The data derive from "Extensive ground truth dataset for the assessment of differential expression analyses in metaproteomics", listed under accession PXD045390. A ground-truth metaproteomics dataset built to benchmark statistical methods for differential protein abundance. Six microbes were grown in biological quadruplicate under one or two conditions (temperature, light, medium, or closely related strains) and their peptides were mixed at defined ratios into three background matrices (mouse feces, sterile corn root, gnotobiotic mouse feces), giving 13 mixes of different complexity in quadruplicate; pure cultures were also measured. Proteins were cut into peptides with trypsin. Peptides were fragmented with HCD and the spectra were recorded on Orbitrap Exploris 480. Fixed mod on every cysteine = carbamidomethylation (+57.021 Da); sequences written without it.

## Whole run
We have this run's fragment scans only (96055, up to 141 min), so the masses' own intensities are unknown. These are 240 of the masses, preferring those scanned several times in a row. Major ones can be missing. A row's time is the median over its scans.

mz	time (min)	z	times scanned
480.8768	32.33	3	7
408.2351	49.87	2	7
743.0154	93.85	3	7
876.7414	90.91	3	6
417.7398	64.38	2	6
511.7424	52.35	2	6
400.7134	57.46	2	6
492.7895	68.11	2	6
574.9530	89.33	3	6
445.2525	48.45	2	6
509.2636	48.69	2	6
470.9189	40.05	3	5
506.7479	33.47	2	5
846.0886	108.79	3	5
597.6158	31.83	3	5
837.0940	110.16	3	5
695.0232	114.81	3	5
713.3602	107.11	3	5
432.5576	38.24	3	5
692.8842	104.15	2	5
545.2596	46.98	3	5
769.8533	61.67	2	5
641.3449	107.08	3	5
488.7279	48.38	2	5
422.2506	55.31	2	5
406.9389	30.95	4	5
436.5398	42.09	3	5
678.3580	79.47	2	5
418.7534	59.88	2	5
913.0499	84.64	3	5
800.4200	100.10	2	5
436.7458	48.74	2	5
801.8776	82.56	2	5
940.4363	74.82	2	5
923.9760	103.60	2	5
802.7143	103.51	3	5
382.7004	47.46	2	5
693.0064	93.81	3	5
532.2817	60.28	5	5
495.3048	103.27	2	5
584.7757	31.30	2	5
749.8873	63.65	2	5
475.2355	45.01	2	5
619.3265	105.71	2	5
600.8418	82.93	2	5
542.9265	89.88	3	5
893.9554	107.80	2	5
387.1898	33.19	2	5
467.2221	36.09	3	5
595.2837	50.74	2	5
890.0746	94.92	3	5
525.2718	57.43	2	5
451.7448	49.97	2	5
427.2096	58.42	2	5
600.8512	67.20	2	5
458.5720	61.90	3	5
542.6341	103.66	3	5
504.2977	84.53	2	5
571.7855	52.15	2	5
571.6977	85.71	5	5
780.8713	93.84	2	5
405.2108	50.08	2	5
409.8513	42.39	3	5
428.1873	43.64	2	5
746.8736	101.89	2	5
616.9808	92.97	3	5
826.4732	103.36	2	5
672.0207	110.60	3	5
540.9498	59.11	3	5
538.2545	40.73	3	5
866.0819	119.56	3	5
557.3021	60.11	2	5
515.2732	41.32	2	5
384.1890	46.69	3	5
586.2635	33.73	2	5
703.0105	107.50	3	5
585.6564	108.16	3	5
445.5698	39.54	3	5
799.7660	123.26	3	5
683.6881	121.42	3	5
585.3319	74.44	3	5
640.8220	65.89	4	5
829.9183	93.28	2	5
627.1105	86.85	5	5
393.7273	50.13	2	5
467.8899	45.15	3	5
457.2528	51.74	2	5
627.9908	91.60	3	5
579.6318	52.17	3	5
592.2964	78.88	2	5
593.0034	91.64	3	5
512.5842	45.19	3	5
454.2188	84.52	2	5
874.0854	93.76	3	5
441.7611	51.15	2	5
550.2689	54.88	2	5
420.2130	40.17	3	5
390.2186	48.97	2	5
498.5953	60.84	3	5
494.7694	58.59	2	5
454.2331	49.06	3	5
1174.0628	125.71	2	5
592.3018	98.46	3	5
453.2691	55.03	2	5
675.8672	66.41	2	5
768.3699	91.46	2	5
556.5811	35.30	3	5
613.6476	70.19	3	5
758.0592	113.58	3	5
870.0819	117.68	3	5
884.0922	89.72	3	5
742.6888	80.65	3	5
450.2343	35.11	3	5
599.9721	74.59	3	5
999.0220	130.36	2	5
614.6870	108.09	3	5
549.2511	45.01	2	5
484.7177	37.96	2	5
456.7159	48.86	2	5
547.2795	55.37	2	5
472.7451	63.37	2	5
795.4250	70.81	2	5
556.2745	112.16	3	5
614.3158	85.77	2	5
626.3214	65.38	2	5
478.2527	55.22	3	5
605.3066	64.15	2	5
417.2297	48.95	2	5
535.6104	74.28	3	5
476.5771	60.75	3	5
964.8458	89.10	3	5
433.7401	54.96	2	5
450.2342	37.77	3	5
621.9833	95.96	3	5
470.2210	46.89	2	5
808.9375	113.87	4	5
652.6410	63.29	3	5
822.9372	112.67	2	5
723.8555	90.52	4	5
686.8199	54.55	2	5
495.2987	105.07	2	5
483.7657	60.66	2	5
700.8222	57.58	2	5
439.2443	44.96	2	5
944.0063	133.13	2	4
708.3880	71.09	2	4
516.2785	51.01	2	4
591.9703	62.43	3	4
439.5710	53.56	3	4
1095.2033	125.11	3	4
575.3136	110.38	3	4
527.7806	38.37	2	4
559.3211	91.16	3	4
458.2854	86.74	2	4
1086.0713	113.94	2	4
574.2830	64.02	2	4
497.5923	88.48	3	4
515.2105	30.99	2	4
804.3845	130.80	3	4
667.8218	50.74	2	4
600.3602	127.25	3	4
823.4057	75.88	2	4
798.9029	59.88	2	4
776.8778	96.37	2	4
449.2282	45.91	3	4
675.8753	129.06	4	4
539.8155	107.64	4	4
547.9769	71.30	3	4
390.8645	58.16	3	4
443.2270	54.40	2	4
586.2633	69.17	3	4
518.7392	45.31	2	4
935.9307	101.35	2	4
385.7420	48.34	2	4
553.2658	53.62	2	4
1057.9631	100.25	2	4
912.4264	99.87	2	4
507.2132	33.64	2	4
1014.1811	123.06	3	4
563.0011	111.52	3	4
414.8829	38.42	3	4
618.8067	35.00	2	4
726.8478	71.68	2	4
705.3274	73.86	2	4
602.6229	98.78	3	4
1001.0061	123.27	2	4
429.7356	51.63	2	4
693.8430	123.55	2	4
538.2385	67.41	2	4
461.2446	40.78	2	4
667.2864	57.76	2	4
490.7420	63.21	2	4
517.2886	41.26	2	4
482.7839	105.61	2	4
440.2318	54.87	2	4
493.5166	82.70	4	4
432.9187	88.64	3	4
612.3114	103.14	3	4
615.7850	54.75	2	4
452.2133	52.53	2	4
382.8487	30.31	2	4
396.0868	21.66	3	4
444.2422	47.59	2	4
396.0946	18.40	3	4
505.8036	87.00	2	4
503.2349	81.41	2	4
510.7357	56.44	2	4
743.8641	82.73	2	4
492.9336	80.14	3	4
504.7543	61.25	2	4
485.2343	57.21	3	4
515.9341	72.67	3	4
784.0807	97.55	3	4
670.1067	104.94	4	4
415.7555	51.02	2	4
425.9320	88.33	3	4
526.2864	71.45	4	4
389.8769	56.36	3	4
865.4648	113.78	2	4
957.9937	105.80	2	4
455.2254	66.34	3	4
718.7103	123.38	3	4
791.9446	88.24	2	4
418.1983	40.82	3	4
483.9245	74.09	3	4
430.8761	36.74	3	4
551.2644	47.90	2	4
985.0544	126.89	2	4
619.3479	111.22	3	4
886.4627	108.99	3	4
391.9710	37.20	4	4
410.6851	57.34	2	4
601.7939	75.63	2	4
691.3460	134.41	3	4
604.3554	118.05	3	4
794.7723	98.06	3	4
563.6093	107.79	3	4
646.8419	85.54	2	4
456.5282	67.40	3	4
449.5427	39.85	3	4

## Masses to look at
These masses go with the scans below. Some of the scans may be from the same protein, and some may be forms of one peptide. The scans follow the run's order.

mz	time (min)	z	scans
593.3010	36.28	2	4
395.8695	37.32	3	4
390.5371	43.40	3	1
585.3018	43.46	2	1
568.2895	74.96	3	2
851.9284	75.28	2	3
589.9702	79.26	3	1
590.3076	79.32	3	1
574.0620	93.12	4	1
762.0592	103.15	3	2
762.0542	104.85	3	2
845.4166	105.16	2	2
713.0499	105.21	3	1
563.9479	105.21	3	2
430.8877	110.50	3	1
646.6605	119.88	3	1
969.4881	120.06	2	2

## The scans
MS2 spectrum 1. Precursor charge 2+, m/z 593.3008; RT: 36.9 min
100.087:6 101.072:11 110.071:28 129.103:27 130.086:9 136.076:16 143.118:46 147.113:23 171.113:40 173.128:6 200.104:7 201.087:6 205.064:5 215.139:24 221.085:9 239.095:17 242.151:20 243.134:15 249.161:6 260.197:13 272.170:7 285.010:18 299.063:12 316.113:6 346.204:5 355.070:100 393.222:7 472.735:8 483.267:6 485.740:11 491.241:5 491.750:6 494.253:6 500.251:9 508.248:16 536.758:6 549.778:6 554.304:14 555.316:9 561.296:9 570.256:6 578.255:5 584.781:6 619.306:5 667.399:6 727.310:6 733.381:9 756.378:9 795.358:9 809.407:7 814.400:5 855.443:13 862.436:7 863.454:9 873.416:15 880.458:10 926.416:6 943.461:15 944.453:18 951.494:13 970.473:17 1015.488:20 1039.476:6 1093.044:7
Peaks accounted for: 147.113 y1, 346.204 y3, 483.267 y4, 554.304 y5, 667.399 y6, 943.461 y8, 536.758 y9++, 243.134 b2, 1039.476 b9, 129.103 y1-H2O, 130.086 y1-NH3, 215.139 a2, 584.781 parent-NH3++, 101.072 Q immonium, 110.071 H immonium
Suggested sequence: LEEM(ox)LAHQAK
Chance of being right: 0.99
From: Protein SlyX homolog (slyX, Q1MN64, Rhizobium johnstonii)
Probably co-isolated: GVVHPHEVDQA/2 at m/z 594.29, with 393.222 b4, 756.378 b7, 795.358 y7, 855.443 b8, 970.473 b9

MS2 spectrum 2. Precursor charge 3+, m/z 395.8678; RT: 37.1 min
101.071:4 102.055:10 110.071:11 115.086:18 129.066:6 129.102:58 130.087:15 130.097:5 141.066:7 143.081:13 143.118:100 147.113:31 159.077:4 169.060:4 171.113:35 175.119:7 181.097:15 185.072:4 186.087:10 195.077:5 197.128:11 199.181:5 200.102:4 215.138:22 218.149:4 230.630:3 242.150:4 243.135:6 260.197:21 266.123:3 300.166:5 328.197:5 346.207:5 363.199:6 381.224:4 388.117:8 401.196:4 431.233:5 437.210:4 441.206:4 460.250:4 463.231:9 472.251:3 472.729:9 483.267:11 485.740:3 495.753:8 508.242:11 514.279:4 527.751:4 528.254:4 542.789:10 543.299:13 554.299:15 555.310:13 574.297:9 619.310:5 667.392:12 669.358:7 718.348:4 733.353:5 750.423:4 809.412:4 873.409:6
Same neutral mass as scan 1, in a different charge state and at about the same time. Recurring here: scan 1's b2, y1, y3, y4, y5 and y6.
Peaks accounted for: 147.113 y1, 218.149 y2, 346.207 y3, 483.267 y4, 554.299 y5, 667.392 y6, 243.135 b2, 129.102 y1-H2O, 130.087 y1-NH3, 328.197 y3-H2O, 750.423 y7-CH4SO, 463.231 y8-H2O++, 527.751 y9-H2O++, 528.254 y9-NH3++, 215.138 a2, 101.071 Q immonium, 102.055 E immonium, 110.071 H immonium
Suggested sequence: LEEM(ox)LAHQAK
Chance of being right: 0.99
From: Protein SlyX homolog (slyX, Q1MN64, Rhizobium johnstonii)

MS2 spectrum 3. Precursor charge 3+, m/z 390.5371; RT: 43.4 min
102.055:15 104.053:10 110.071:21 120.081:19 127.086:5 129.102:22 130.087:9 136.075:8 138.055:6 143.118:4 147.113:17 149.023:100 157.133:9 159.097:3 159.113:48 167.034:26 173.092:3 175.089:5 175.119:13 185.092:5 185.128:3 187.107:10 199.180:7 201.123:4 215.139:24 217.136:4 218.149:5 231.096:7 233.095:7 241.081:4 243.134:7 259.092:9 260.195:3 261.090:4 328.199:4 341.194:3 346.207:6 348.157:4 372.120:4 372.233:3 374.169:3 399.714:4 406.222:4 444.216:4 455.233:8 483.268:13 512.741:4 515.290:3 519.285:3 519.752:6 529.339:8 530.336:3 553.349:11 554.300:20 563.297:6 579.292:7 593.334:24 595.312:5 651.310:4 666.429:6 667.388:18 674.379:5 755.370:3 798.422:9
Relative to scan 2, the neutral mass is about 15.99 Da lighter. Shared peaks include scan 2's b2, y1, y2, y3, y4, y5 and y6.
Peaks accounted for: 147.113 y1, 218.149 y2, 346.207 y3, 483.268 y4, 554.300 y5, 667.388 y6, 798.422 y7, 399.714 y7++, 243.134 b2, 129.102 y1-H2O, 130.087 y1-NH3, 201.123 y2-NH3, 328.199 y3-H2O, 455.233 y8-H2O++, 519.752 y9-H2O++, 215.139 a2, 102.055 E immonium, 104.053 M immonium, 110.071 H immonium
Suggested sequence: LEEMLAHQAK
Chance of being right: 0.99
From: Protein SlyX homolog (slyX, Q1MN64, Rhizobium johnstonii)

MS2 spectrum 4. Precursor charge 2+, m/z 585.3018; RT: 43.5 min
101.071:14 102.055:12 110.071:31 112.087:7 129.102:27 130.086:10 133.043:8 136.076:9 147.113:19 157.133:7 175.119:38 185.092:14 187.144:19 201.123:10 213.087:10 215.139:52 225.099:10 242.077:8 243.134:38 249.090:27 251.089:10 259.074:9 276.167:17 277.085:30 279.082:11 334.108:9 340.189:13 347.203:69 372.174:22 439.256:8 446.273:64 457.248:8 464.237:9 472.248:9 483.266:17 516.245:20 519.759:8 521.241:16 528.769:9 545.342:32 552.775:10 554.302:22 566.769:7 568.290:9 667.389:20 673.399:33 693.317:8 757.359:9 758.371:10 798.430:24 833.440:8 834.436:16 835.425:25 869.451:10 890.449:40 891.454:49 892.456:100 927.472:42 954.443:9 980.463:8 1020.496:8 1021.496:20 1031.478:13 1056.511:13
Same neutral mass as scan 3, in a different charge state and at about the same time. Shared peaks include scan 3's b2, y1, y4, y5, y6 and y7.
Peaks accounted for: 147.113 y1, 483.266 y4, 554.302 y5, 667.389 y6, 798.430 y7, 927.472 y8, 464.237 y8++, 1056.511 y9, 528.769 y9++, 243.134 b2, 372.174 b3, 129.102 y1-H2O, 130.086 y1-NH3, 201.123 y2-NH3, 519.759 y9-H2O++, 215.139 a2, 101.071 Q immonium, 102.055 E immonium, 110.071 H immonium
Suggested sequence: LEEMLAHQAK
Chance of being right: 0.99
From: Protein SlyX homolog (slyX, Q1MN64, Rhizobium johnstonii)
Probably co-isolated: M(ox)EGCQVVATR/2 at m/z 583.77, with 175.119 y1, 276.167 y2, 277.085 b2, 334.108 b3, 347.203 y3, 446.273 y4, 545.342 y5, 673.399 y6, 890.449 y8

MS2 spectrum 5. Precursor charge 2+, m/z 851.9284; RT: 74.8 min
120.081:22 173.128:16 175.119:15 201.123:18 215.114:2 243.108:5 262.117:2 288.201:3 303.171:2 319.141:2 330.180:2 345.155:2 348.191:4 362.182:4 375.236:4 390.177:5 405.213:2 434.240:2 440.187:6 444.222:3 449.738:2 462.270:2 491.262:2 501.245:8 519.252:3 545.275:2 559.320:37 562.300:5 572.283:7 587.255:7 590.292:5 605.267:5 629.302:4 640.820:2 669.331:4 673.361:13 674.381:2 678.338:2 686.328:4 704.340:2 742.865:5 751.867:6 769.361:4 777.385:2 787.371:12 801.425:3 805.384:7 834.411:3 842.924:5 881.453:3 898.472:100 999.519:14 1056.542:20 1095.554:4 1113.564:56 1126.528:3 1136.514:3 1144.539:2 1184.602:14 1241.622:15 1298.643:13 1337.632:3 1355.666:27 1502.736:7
Peaks accounted for: 175.119 y1, 288.201 y2, 375.236 y3, 462.270 y4, 559.320 y5, 673.361 y6, 801.425 y7, 898.472 y8, 999.519 y9, 1056.542 y10, 1113.564 y11, 1184.602 y12, 1241.622 y13, 1298.643 y14, 1355.666 y15, 678.338 y15++, 1502.736 y16, 751.867 y16++, 201.123 b2, 348.191 b3, 405.213 b4, 519.252 b6, 590.292 b7, 704.340 b9, 805.384 b10, 1144.539 b13, 881.453 y8-NH3, 491.262 y9-H2O++, 1095.554 y11-H2O, 640.820 y14-H2O++, 669.331 y15-H2O++, 742.865 y16-H2O++, 330.180 b3-H2O, 444.222 b5-H2O, 501.245 b6-H2O, 572.283 b7-H2O, 629.302 b8-H2O, 686.328 b9-H2O, 787.371 b10-H2O, 1126.528 b13-H2O, 173.128 a2, 562.300 a7, 777.385 a10, 842.924 parent-H2O++, 215.114 internal QN-CO, 243.108 internal QN, 262.117 internal FGG, 319.141 internal FGGG, 120.081 F immonium
Suggested sequence: SLFGGGAGGTPQNPSSLR
Chance of being right: 0.99
From: Outer membrane protein (RL1635, Q1MIT0, Rhizobium johnstonii)

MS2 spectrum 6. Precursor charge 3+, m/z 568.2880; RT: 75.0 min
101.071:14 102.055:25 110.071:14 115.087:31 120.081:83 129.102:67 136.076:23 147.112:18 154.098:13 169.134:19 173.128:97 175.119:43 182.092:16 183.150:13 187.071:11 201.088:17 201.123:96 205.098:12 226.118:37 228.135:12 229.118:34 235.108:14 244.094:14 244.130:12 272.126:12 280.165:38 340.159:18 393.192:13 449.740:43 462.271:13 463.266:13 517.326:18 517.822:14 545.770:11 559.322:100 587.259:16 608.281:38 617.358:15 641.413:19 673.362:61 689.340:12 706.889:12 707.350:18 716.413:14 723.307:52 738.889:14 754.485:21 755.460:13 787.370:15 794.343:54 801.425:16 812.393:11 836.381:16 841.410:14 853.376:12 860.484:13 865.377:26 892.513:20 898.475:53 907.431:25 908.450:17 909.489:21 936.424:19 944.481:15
Same neutral mass as scan 5, in a different charge state and at about the same time. Shared peaks include that scan's b2, y1, y4, y5, y6, y7 and y8.
Peaks accounted for: 175.119 y1, 462.271 y4, 559.322 y5, 280.165 y5++, 673.362 y6, 801.425 y7, 898.475 y8, 449.740 y8++, 201.123 b2, 787.370 b10-H2O, 173.128 a2, 272.126 internal PSS, 340.159 internal PQN, 101.071 Q immonium, 120.081 F immonium
Suggested sequence: SLFGGGAGGTPQNPSSLR
Chance of being right: 0.90
From: Outer membrane protein (RL1635, Q1MIT0, Rhizobium johnstonii)
Probably co-isolated: GGINEVAEAAADSQSMR/3 at m/z 569.27, with 228.135 b3, 393.192 y3, 608.281 y5, 723.307 y6, 794.343 y7, 841.410 b9, 936.424 y9

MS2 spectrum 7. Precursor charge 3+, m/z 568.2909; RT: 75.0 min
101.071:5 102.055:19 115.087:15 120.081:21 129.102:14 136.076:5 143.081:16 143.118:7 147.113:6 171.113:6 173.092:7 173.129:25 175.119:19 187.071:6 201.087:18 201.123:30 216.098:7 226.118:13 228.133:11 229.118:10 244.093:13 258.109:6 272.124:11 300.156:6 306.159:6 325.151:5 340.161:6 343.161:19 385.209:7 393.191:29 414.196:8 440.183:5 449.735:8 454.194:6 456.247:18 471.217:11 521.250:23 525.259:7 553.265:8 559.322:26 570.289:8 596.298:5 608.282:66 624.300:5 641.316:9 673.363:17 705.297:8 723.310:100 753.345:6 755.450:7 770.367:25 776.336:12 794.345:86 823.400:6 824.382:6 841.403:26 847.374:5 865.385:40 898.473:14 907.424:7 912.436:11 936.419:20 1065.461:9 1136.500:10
The same neutral mass as scan 5, at another charge and at about the same time. Recurring here: that scan's b2, y1, y5, y6 and y8.
Peaks accounted for: 175.119 y1, 559.322 y5, 673.363 y6, 898.473 y8, 449.735 y8++, 201.123 b2, 641.316 y14-NH3++, 173.129 a2, 101.071 Q immonium, 120.081 F immonium
Suggested sequence: SLFGGGAGGTPQNPSSLR
Chance of being right: 0.90
From: Outer membrane protein (RL1635, Q1MIT0, Rhizobium johnstonii)
Probably co-isolated: GGINEVAEAAADSQSMR/3 at m/z 569.27, with 228.133 b3, 306.159 y2, 393.191 y3, 471.217 b5, 521.250 y4, 570.289 b6, 608.282 y5, 723.310 y6, 770.367 b8, 794.345 y7, 841.403 b9, 865.385 y8, 912.436 b10, 936.419 y9, 1065.461 y10, 1136.500 y11

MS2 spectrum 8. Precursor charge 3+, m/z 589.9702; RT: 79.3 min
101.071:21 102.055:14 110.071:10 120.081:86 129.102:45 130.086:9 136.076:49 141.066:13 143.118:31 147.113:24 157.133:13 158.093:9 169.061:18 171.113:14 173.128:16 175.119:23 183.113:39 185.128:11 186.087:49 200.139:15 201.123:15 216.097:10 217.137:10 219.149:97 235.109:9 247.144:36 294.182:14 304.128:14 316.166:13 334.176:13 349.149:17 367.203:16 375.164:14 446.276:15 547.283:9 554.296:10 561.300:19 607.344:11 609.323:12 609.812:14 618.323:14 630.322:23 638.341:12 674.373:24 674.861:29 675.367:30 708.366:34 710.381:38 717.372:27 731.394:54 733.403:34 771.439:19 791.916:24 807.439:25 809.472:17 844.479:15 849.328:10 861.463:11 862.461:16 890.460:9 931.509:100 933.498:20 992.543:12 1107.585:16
Peaks accounted for: 175.119 y1, 446.276 y4, 561.300 y5, 708.366 y6, 807.439 y7, 992.543 y9, 1107.585 y10, 554.296 y10++, 618.323 y11++, 674.861 y12++, 710.381 y13++, 791.916 y14++, 186.087 b2, 349.149 b3, 609.323 y11-H2O++, 609.812 y11-NH3++, 169.061 b2-NH3, 158.093 a2, 101.071 Q immonium, 120.081 F immonium, 136.076 Y immonium, 675.367 y12++ isotope
Suggested sequence: ANYALQDGKVFDTIGR
Chance of being right: 0.99
From: Outer membrane protein (RL1635, Q1MIT0, Rhizobium johnstonii)
Probably co-isolated: FVSLGPSTLEK/2 at m/z 589.33, with 147.113 y1, 247.144 b2, 334.176 b3, 674.373 y6, 731.394 y7, 844.479 y8, 931.509 y9

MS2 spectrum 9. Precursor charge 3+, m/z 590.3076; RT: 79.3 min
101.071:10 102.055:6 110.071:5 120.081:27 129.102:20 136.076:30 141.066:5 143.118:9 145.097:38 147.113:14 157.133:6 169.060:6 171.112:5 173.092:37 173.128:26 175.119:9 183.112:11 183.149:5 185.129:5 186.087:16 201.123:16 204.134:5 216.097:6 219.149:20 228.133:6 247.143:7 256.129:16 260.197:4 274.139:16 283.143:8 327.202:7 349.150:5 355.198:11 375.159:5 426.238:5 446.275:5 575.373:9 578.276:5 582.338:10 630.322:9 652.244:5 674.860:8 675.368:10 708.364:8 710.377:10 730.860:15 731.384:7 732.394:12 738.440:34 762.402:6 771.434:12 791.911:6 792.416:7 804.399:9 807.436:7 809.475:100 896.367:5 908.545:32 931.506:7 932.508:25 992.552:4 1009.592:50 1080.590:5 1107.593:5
Peaks accounted for: 175.119 y1, 446.275 y4, 708.364 y6, 807.436 y7, 992.552 y9, 1107.593 y10, 674.860 y12++, 710.377 y13++, 791.911 y14++, 186.087 b2, 349.150 b3, 169.060 b2-NH3, 101.071 Q immonium, 120.081 F immonium, 136.076 Y immonium, 792.416 y14++ isotope
Suggested sequence: ANYALQDGKVFDTIGR picked at isotope +1
Chance of being right: 0.98
From: Outer membrane protein (RL1635, Q1MIT0, Rhizobium johnstonii)

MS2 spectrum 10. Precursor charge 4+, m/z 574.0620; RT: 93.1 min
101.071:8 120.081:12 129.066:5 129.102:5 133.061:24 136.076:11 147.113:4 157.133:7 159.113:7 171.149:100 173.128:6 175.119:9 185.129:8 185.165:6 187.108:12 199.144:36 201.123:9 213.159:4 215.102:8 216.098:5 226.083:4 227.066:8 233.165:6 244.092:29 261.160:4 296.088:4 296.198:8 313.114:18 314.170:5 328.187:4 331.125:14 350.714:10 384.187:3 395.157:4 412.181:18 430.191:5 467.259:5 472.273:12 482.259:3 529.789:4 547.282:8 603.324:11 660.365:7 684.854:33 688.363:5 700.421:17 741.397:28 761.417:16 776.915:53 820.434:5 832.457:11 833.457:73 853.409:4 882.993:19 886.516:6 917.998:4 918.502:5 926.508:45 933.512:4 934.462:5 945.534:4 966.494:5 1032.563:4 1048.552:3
Peaks accounted for: 175.119 y1, 700.421 y6, 350.714 y6++, 472.273 y8++, 529.789 y9++, 603.324 y10++, 684.854 y11++, 741.397 y12++, 776.915 y13++, 833.457 y14++, 882.993 y15++, 926.508 y16++, 199.144 b2, 314.170 b3, 917.998 y16-NH3++, 171.149 a2, 157.133 internal LA-CO, 159.113 internal SV-CO, 185.129 internal LA, 185.165 internal VL-CO, 187.108 internal SV, 213.159 internal VL, 215.102 internal VD, 216.098 internal QS, 244.092 internal DQ, 313.114 internal DQS-H2O, 331.125 internal DQS, 430.191 internal VDQS, 101.071 Q immonium, 120.081 F immonium, 136.076 Y immonium, 918.502 y16-NH3++ isotope
Suggested sequence: VVDQSVLAIYFDKDGVVNRR
Chance of being right: 0.99
From: Outer membrane protein (RL1635, Q1MIT0, Rhizobium johnstonii)
Probably co-isolated: LSLATLSDVAR/2 at m/z 573.33, with 201.123 b2, 547.282 y5, 660.365 y6, 761.417 y7, 832.457 y8, 945.534 y9, 1032.563 y10

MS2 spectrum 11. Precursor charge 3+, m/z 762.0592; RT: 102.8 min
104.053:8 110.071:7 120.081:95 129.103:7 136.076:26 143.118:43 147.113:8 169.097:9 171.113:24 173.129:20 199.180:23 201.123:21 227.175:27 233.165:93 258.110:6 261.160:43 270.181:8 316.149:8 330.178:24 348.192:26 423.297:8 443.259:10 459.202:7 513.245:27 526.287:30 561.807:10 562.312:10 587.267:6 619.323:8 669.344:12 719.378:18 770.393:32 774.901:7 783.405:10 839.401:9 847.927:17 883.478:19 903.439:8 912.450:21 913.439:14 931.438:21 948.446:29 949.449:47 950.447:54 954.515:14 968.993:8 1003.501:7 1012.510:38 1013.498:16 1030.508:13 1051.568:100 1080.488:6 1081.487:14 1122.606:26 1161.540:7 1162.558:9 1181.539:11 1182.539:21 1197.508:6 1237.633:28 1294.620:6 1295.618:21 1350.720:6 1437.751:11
Peaks accounted for: 513.245 y4, 669.344 y5, 770.393 y6, 883.478 y7, 954.515 y8, 1051.568 y9, 526.287 y9++, 1122.606 y10, 561.807 y10++, 1237.633 y11, 619.323 y11++, 1350.720 y12, 1437.751 y13, 719.378 y13++, 783.405 y14++, 847.927 y15++, 912.450 y16++, 968.993 y17++, 1012.510 y18++, 261.160 b2, 348.192 b3, 1162.558 b10, 774.901 y14-NH3++, 903.439 y16-H2O++, 1003.501 y18-H2O++, 330.178 b3-H2O, 1030.508 b9-NH3, 233.165 a2, 169.097 internal AP, 173.129 internal LS-CO, 201.123 internal LS, 258.110 internal EQ, 316.149 internal SLD, 110.071 H immonium, 120.081 F immonium, 136.076 Y immonium, 562.312 y10++ isotope
Suggested sequence: FLSLEEQSLDAPAITRPPHY
Chance of being right: 0.99
From: Protein SlyX homolog (slyX, Q1MN64, Rhizobium johnstonii)

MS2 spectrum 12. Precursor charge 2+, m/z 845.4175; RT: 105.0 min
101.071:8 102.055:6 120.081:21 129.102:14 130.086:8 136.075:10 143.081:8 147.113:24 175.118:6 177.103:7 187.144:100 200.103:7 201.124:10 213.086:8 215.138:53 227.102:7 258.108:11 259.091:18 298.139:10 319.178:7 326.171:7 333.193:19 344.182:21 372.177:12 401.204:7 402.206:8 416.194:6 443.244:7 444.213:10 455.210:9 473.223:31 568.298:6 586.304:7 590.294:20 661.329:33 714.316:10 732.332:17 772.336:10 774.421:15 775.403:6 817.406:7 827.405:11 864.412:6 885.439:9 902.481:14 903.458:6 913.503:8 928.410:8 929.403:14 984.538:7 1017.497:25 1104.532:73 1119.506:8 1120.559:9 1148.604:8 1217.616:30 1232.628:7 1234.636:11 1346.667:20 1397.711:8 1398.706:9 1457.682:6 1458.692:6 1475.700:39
Peaks accounted for: 147.113 y1, 333.193 y2, 590.294 y4, 661.329 y5, 774.421 y6, 902.481 y7, 1017.497 y8, 1104.532 y9, 1217.616 y10, 1346.667 y11, 1475.700 y12, 215.138 b2, 344.182 b3, 473.223 b4, 586.304 b5, 129.102 y1-H2O, 130.086 y1-NH3, 885.439 y7-NH3, 1457.682 y12-H2O, 1458.692 y12-NH3, 326.171 b3-H2O, 455.210 b4-H2O, 568.298 b5-H2O, 187.144 a2, 201.124 internal LS, 258.108 internal EQ, 259.091 internal EE, 372.177 internal IEE, 101.071 Q immonium, 102.055 E immonium
Suggested sequence: TIEELSDQLAEQWK
Chance of being right: 0.99
From: Protein SlyX homolog (slyX, Q1MN64, Rhizobium johnstonii)

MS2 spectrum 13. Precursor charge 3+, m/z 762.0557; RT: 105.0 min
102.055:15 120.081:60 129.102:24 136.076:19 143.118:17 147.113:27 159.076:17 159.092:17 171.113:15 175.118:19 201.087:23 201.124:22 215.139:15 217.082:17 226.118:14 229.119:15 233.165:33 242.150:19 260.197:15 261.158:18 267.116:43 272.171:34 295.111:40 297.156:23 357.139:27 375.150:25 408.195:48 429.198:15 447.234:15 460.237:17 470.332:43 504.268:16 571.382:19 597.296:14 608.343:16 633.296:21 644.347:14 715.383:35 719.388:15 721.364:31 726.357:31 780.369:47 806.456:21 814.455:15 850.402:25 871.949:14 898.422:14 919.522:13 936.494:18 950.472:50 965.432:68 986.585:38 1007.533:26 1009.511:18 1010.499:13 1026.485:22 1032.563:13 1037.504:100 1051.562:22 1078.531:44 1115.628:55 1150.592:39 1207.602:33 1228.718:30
Peaks accounted for: 175.118 y1, 644.347 y6, 715.383 y7, 814.455 y8, 1032.563 y10, 898.422 b7, 1026.485 b8, 726.357 b12-H2O++, 1010.499 b18-H2O++, 159.076 a2, 120.081 F immonium, 159.092 W immonium
Suggested sequence: ADHFQLWQPQAFVAAQAQAR picked at isotope +1
Chance of being right: 0.75
From: Transcriptional regulator MraZ (mraZ, Q1ME24, Rhizobium johnstonii), if the peptide is right
Probably co-isolated: M(ox)FLESNTLTPILK/2 at m/z 761.91, with 147.113 y1, 260.197 y2, 295.111 b2, 408.195 b3, 470.332 y4, 571.382 y5, 986.585 y9, 1115.628 y10, 1228.718 y11

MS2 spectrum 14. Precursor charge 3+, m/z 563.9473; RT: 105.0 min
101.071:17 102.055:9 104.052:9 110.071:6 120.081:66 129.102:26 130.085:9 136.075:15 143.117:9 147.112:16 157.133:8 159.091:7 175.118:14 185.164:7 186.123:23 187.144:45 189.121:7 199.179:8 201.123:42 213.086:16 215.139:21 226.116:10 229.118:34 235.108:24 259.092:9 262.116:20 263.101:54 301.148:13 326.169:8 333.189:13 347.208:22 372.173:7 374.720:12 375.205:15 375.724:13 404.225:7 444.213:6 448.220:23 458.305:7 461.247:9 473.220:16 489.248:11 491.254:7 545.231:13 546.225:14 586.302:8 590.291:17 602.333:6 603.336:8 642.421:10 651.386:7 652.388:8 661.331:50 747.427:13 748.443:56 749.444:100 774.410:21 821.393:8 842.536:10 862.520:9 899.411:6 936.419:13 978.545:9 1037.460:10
Same neutral mass as scan 12, at another charge and at about the same time. Shared peaks include that scan's b2, b4, b5, y1, y2, y4, y5 and y6.
Peaks accounted for: 147.112 y1, 333.189 y2, 461.247 y3, 590.291 y4, 661.331 y5, 774.410 y6, 215.139 b2, 473.220 b4, 586.302 b5, 129.102 y1-H2O, 130.085 y1-NH3, 326.169 b3-H2O, 187.144 a2, 372.173 internal IEE, 101.071 Q immonium, 102.055 E immonium, 159.091 W immonium
Suggested sequence: TIEELSDQLAEQWK
Chance of being right: 0.99
From: Protein SlyX homolog (slyX, Q1MN64, Rhizobium johnstonii)

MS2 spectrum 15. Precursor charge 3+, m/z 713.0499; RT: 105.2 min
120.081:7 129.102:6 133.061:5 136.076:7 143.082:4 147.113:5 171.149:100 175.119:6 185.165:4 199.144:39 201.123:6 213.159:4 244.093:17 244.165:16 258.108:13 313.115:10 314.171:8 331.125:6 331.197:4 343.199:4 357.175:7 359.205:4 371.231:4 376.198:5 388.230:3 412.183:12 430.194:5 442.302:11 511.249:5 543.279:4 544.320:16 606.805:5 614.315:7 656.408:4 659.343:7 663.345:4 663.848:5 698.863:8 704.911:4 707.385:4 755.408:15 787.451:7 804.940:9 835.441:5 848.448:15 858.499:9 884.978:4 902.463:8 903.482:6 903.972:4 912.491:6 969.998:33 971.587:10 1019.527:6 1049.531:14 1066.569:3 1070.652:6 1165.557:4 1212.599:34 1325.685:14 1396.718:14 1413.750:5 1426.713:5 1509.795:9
Compared with scan 10, this peptide measures about 156.09 Da lighter. Recurring here: that scan's b2, b3 and y1. Moved by the same mass, divided by the ion's charge: that scan's y6 to 544.320 (y5 here), y11++ to 606.805 (y10++ here), y12++ to 663.345 (y11++ here), y13++ to 698.863 (y12++ here), y14++ to 755.408 (y13++ here).
Peaks accounted for: 175.119 y1, 388.230 y3, 544.320 y5, 659.343 y6, 787.451 y7, 902.463 y8, 1049.531 y9, 1212.599 y10, 606.805 y10++, 1325.685 y11, 663.345 y11++, 1396.718 y12, 698.863 y12++, 1509.795 y13, 755.408 y13++, 804.940 y14++, 848.448 y15++, 912.491 y16++, 969.998 y17++, 1019.527 y18++, 199.144 b2, 314.171 b3, 903.482 y16-H2O++, 903.972 y16-NH3++, 511.249 b5-H2O, 171.149 a2, 185.165 internal VL-CO, 213.159 internal VL, 313.115 internal DQS-H2O, 331.125 internal DQS, 371.231 internal SVLA, 430.194 internal VDQS, 120.081 F immonium, 136.076 Y immonium, 663.848 y11++ isotope
Suggested sequence: VVDQSVLAIYFDKDGVVNR
Chance of being right: 0.99
From: Outer membrane protein (RL1635, Q1MIT0, Rhizobium johnstonii)
Probably co-isolated: QDIVITTALIPSR/2 at m/z 713.92, with 244.093 b2, 357.175 b3, 359.205 y3, 656.408 y6, 858.499 y8, 971.587 y9, 1070.652 y10

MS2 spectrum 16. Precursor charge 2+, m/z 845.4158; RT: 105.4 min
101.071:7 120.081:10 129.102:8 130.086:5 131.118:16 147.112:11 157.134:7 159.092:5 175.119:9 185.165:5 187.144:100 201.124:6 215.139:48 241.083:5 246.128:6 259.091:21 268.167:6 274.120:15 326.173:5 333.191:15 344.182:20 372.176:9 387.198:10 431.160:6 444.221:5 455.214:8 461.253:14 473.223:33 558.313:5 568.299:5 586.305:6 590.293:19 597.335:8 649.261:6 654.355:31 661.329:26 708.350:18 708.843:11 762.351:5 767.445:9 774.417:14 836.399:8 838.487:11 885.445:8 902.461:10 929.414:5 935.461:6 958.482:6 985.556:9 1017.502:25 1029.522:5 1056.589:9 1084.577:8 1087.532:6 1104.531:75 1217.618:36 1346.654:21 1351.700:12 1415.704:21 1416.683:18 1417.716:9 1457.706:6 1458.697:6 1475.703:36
Same neutral mass as scan 14, at another charge and at about the same time. The peaks in common include that scan's b4, b5, y1, y2, y3, y4, y5 and y6.
Peaks accounted for: 147.112 y1, 333.191 y2, 461.253 y3, 590.293 y4, 661.329 y5, 774.417 y6, 902.461 y7, 1017.502 y8, 1104.531 y9, 1217.618 y10, 1346.654 y11, 1475.703 y12, 215.139 b2, 344.182 b3, 473.223 b4, 586.305 b5, 1029.522 b9, 129.102 y1-H2O, 130.086 y1-NH3, 444.221 y3-NH3, 885.445 y7-NH3, 1457.706 y12-H2O, 326.173 b3-H2O, 455.214 b4-H2O, 568.299 b5-H2O, 187.144 a2, 558.313 a5, 201.124 internal LS, 241.083 internal EE-H2O, 259.091 internal EE, 372.176 internal IEE, 101.071 Q immonium, 159.092 W immonium, 1458.697 y12-H2O isotope
Suggested sequence: TIEELSDQLAEQWK
Chance of being right: 0.99
From: Protein SlyX homolog (slyX, Q1MN64, Rhizobium johnstonii)

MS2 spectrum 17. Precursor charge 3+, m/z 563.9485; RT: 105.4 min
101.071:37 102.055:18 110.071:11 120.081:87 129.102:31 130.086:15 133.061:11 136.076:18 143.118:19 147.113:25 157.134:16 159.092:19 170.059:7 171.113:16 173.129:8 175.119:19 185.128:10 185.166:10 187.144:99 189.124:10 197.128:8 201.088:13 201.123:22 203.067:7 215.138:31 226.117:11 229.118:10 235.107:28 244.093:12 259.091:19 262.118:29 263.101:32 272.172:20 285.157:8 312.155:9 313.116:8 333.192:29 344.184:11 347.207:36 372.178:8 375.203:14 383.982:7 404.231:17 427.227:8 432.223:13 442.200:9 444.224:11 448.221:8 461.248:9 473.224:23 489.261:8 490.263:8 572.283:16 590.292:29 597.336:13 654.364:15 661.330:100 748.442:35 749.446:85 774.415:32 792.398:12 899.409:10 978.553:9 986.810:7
Same neutral mass as scan 12, at another charge and at about the same time. The peaks in common include scan 12's b2, b3, b4, y1, y2, y4, y5 and y6.
Peaks accounted for: 147.113 y1, 333.192 y2, 461.248 y3, 590.292 y4, 661.330 y5, 774.415 y6, 215.138 b2, 344.184 b3, 473.224 b4, 129.102 y1-H2O, 130.086 y1-NH3, 444.224 y3-NH3, 572.283 y4-H2O, 197.128 b2-H2O, 187.144 a2, 372.178 internal IEE, 101.071 Q immonium, 102.055 E immonium, 159.092 W immonium
Suggested sequence: TIEELSDQLAEQWK
Chance of being right: 0.99
From: Protein SlyX homolog (slyX, Q1MN64, Rhizobium johnstonii)

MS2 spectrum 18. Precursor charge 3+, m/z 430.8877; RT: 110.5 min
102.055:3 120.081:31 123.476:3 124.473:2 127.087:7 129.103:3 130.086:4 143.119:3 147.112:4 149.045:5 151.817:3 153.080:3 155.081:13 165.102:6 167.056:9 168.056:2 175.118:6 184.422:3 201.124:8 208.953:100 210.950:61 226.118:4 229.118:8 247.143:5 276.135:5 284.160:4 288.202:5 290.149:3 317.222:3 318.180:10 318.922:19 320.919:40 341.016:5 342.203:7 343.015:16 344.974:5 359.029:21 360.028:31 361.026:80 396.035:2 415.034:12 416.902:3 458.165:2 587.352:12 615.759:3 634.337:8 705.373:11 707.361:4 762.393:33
Peaks accounted for: none
Suggested sequence: unidentified

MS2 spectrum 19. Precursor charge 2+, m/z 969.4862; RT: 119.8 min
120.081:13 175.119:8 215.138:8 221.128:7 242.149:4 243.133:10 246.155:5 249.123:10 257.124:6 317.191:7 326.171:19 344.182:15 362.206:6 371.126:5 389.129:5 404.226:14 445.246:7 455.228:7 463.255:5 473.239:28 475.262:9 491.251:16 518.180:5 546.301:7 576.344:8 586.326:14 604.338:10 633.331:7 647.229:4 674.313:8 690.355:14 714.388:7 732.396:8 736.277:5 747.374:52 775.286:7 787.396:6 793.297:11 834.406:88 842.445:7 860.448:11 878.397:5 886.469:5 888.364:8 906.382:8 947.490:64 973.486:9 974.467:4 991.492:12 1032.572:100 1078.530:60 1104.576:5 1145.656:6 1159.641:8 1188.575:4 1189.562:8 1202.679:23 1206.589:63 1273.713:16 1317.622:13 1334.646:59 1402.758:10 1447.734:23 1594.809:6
Peaks accounted for: 175.119 y1, 246.155 y2, 317.191 y3, 404.226 y4, 475.262 y5, 546.301 y6, 633.331 y7, 690.355 y8, 747.374 y9, 834.406 y10, 947.490 y11, 1078.530 y12, 1206.589 y13, 1334.646 y14, 1447.734 y15, 1594.809 y16, 243.133 b2, 344.182 b3, 491.251 b4, 604.338 b5, 732.396 b6, 860.448 b7, 991.492 b8, 1104.576 b9, 1188.575 y13-H2O, 1189.562 y13-NH3, 1317.622 y14-NH3, 326.171 b3-H2O, 473.239 b4-H2O, 586.326 b5-H2O, 714.388 b6-H2O, 842.445 b7-H2O, 973.486 b8-H2O, 974.467 b8-NH3, 215.138 a2, 463.255 a4, 576.344 a5, 221.128 internal TF-CO, 242.149 internal LQ, 249.123 internal TF, 257.124 internal QQ, 362.206 internal LTF, 120.081 F immonium
Suggested sequence: ELTFLQQMLSGGSAASAAR
Chance of being right: 0.99
From: Outer membrane protein (RL1635, Q1MIT0, Rhizobium johnstonii)

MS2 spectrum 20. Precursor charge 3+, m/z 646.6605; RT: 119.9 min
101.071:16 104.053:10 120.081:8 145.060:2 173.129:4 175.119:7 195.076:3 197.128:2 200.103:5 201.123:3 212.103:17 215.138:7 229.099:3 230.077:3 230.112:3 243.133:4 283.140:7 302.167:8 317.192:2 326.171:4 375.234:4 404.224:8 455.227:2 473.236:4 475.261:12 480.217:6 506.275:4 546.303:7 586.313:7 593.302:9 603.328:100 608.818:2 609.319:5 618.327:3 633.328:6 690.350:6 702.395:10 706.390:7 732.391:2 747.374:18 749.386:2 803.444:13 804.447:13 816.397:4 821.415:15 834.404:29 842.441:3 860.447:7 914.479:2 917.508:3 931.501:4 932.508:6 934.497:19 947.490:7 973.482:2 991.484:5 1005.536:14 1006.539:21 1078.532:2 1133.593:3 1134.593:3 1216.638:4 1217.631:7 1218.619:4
Same neutral mass as scan 19, at another charge and at about the same time. Shared peaks include that scan's y5, y6, y7, y8, y9, y10, y11 and y12.
Peaks accounted for: 175.119 y1, 317.192 y3, 404.224 y4, 475.261 y5, 546.303 y6, 633.328 y7, 690.350 y8, 747.374 y9, 834.404 y10, 947.490 y11, 1078.532 y12, 243.133 b2, 732.391 b6, 860.447 b7, 991.484 b8, 816.397 y10-H2O, 326.171 b3-H2O, 473.236 b4-H2O, 842.441 b7-H2O, 973.482 b8-H2O, 215.138 a2, 212.103 internal SAA-H2O, 230.112 internal SAA, 101.071 Q immonium, 104.053 M immonium, 120.081 F immonium
Suggested sequence: ELTFLQQMLSGGSAASAAR
Chance of being right: 0.99
From: Outer membrane protein (RL1635, Q1MIT0, Rhizobium johnstonii)

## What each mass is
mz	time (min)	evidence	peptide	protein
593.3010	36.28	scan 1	LEEM(ox)LAHQAK	slyX
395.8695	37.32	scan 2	LEEM(ox)LAHQAK	slyX
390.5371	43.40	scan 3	LEEMLAHQAK	slyX
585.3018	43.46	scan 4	LEEMLAHQAK	slyX
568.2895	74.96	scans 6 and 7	SLFGGGAGGTPQNPSSLR	Outer membrane protein (Q1MIT0)
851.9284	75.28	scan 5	SLFGGGAGGTPQNPSSLR	Outer membrane protein (Q1MIT0)
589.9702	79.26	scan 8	ANYALQDGKVFDTIGR	Outer membrane protein (Q1MIT0)
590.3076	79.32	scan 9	ANYALQDGKVFDTIGR picked at isotope +1	Outer membrane protein (Q1MIT0)
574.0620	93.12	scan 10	VVDQSVLAIYFDKDGVVNRR	Outer membrane protein (Q1MIT0)
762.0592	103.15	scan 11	FLSLEEQSLDAPAITRPPHY	slyX
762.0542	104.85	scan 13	ADHFQLWQPQAFVAAQAQAR picked at isotope +1 (uncertain)	mraZ, if the peptide is right
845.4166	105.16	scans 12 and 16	TIEELSDQLAEQWK	slyX
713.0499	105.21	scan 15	VVDQSVLAIYFDKDGVVNR	Outer membrane protein (Q1MIT0)
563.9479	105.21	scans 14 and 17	TIEELSDQLAEQWK	slyX
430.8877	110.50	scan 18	unknown	-
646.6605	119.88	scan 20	ELTFLQQMLSGGSAASAAR	Outer membrane protein (Q1MIT0)
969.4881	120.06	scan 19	ELTFLQQMLSGGSAASAAR	Outer membrane protein (Q1MIT0)

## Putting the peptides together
- Scans 1, 2, 3, 4, 11, 12, 14, 16 and 17: 3 peptides of Protein SlyX homolog (slyX, Q1MN64, Rhizobium johnstonii). These scans cover residues 11-34 and 50-69 of its 69 residues.
- Scans 5, 6, 7, 8, 9, 10, 15, 19 and 20: 5 peptides of Outer membrane protein (RL1635, Q1MIT0, Rhizobium johnstonii). These scans cover residues 98-133 and 141-177 of its 177 residues.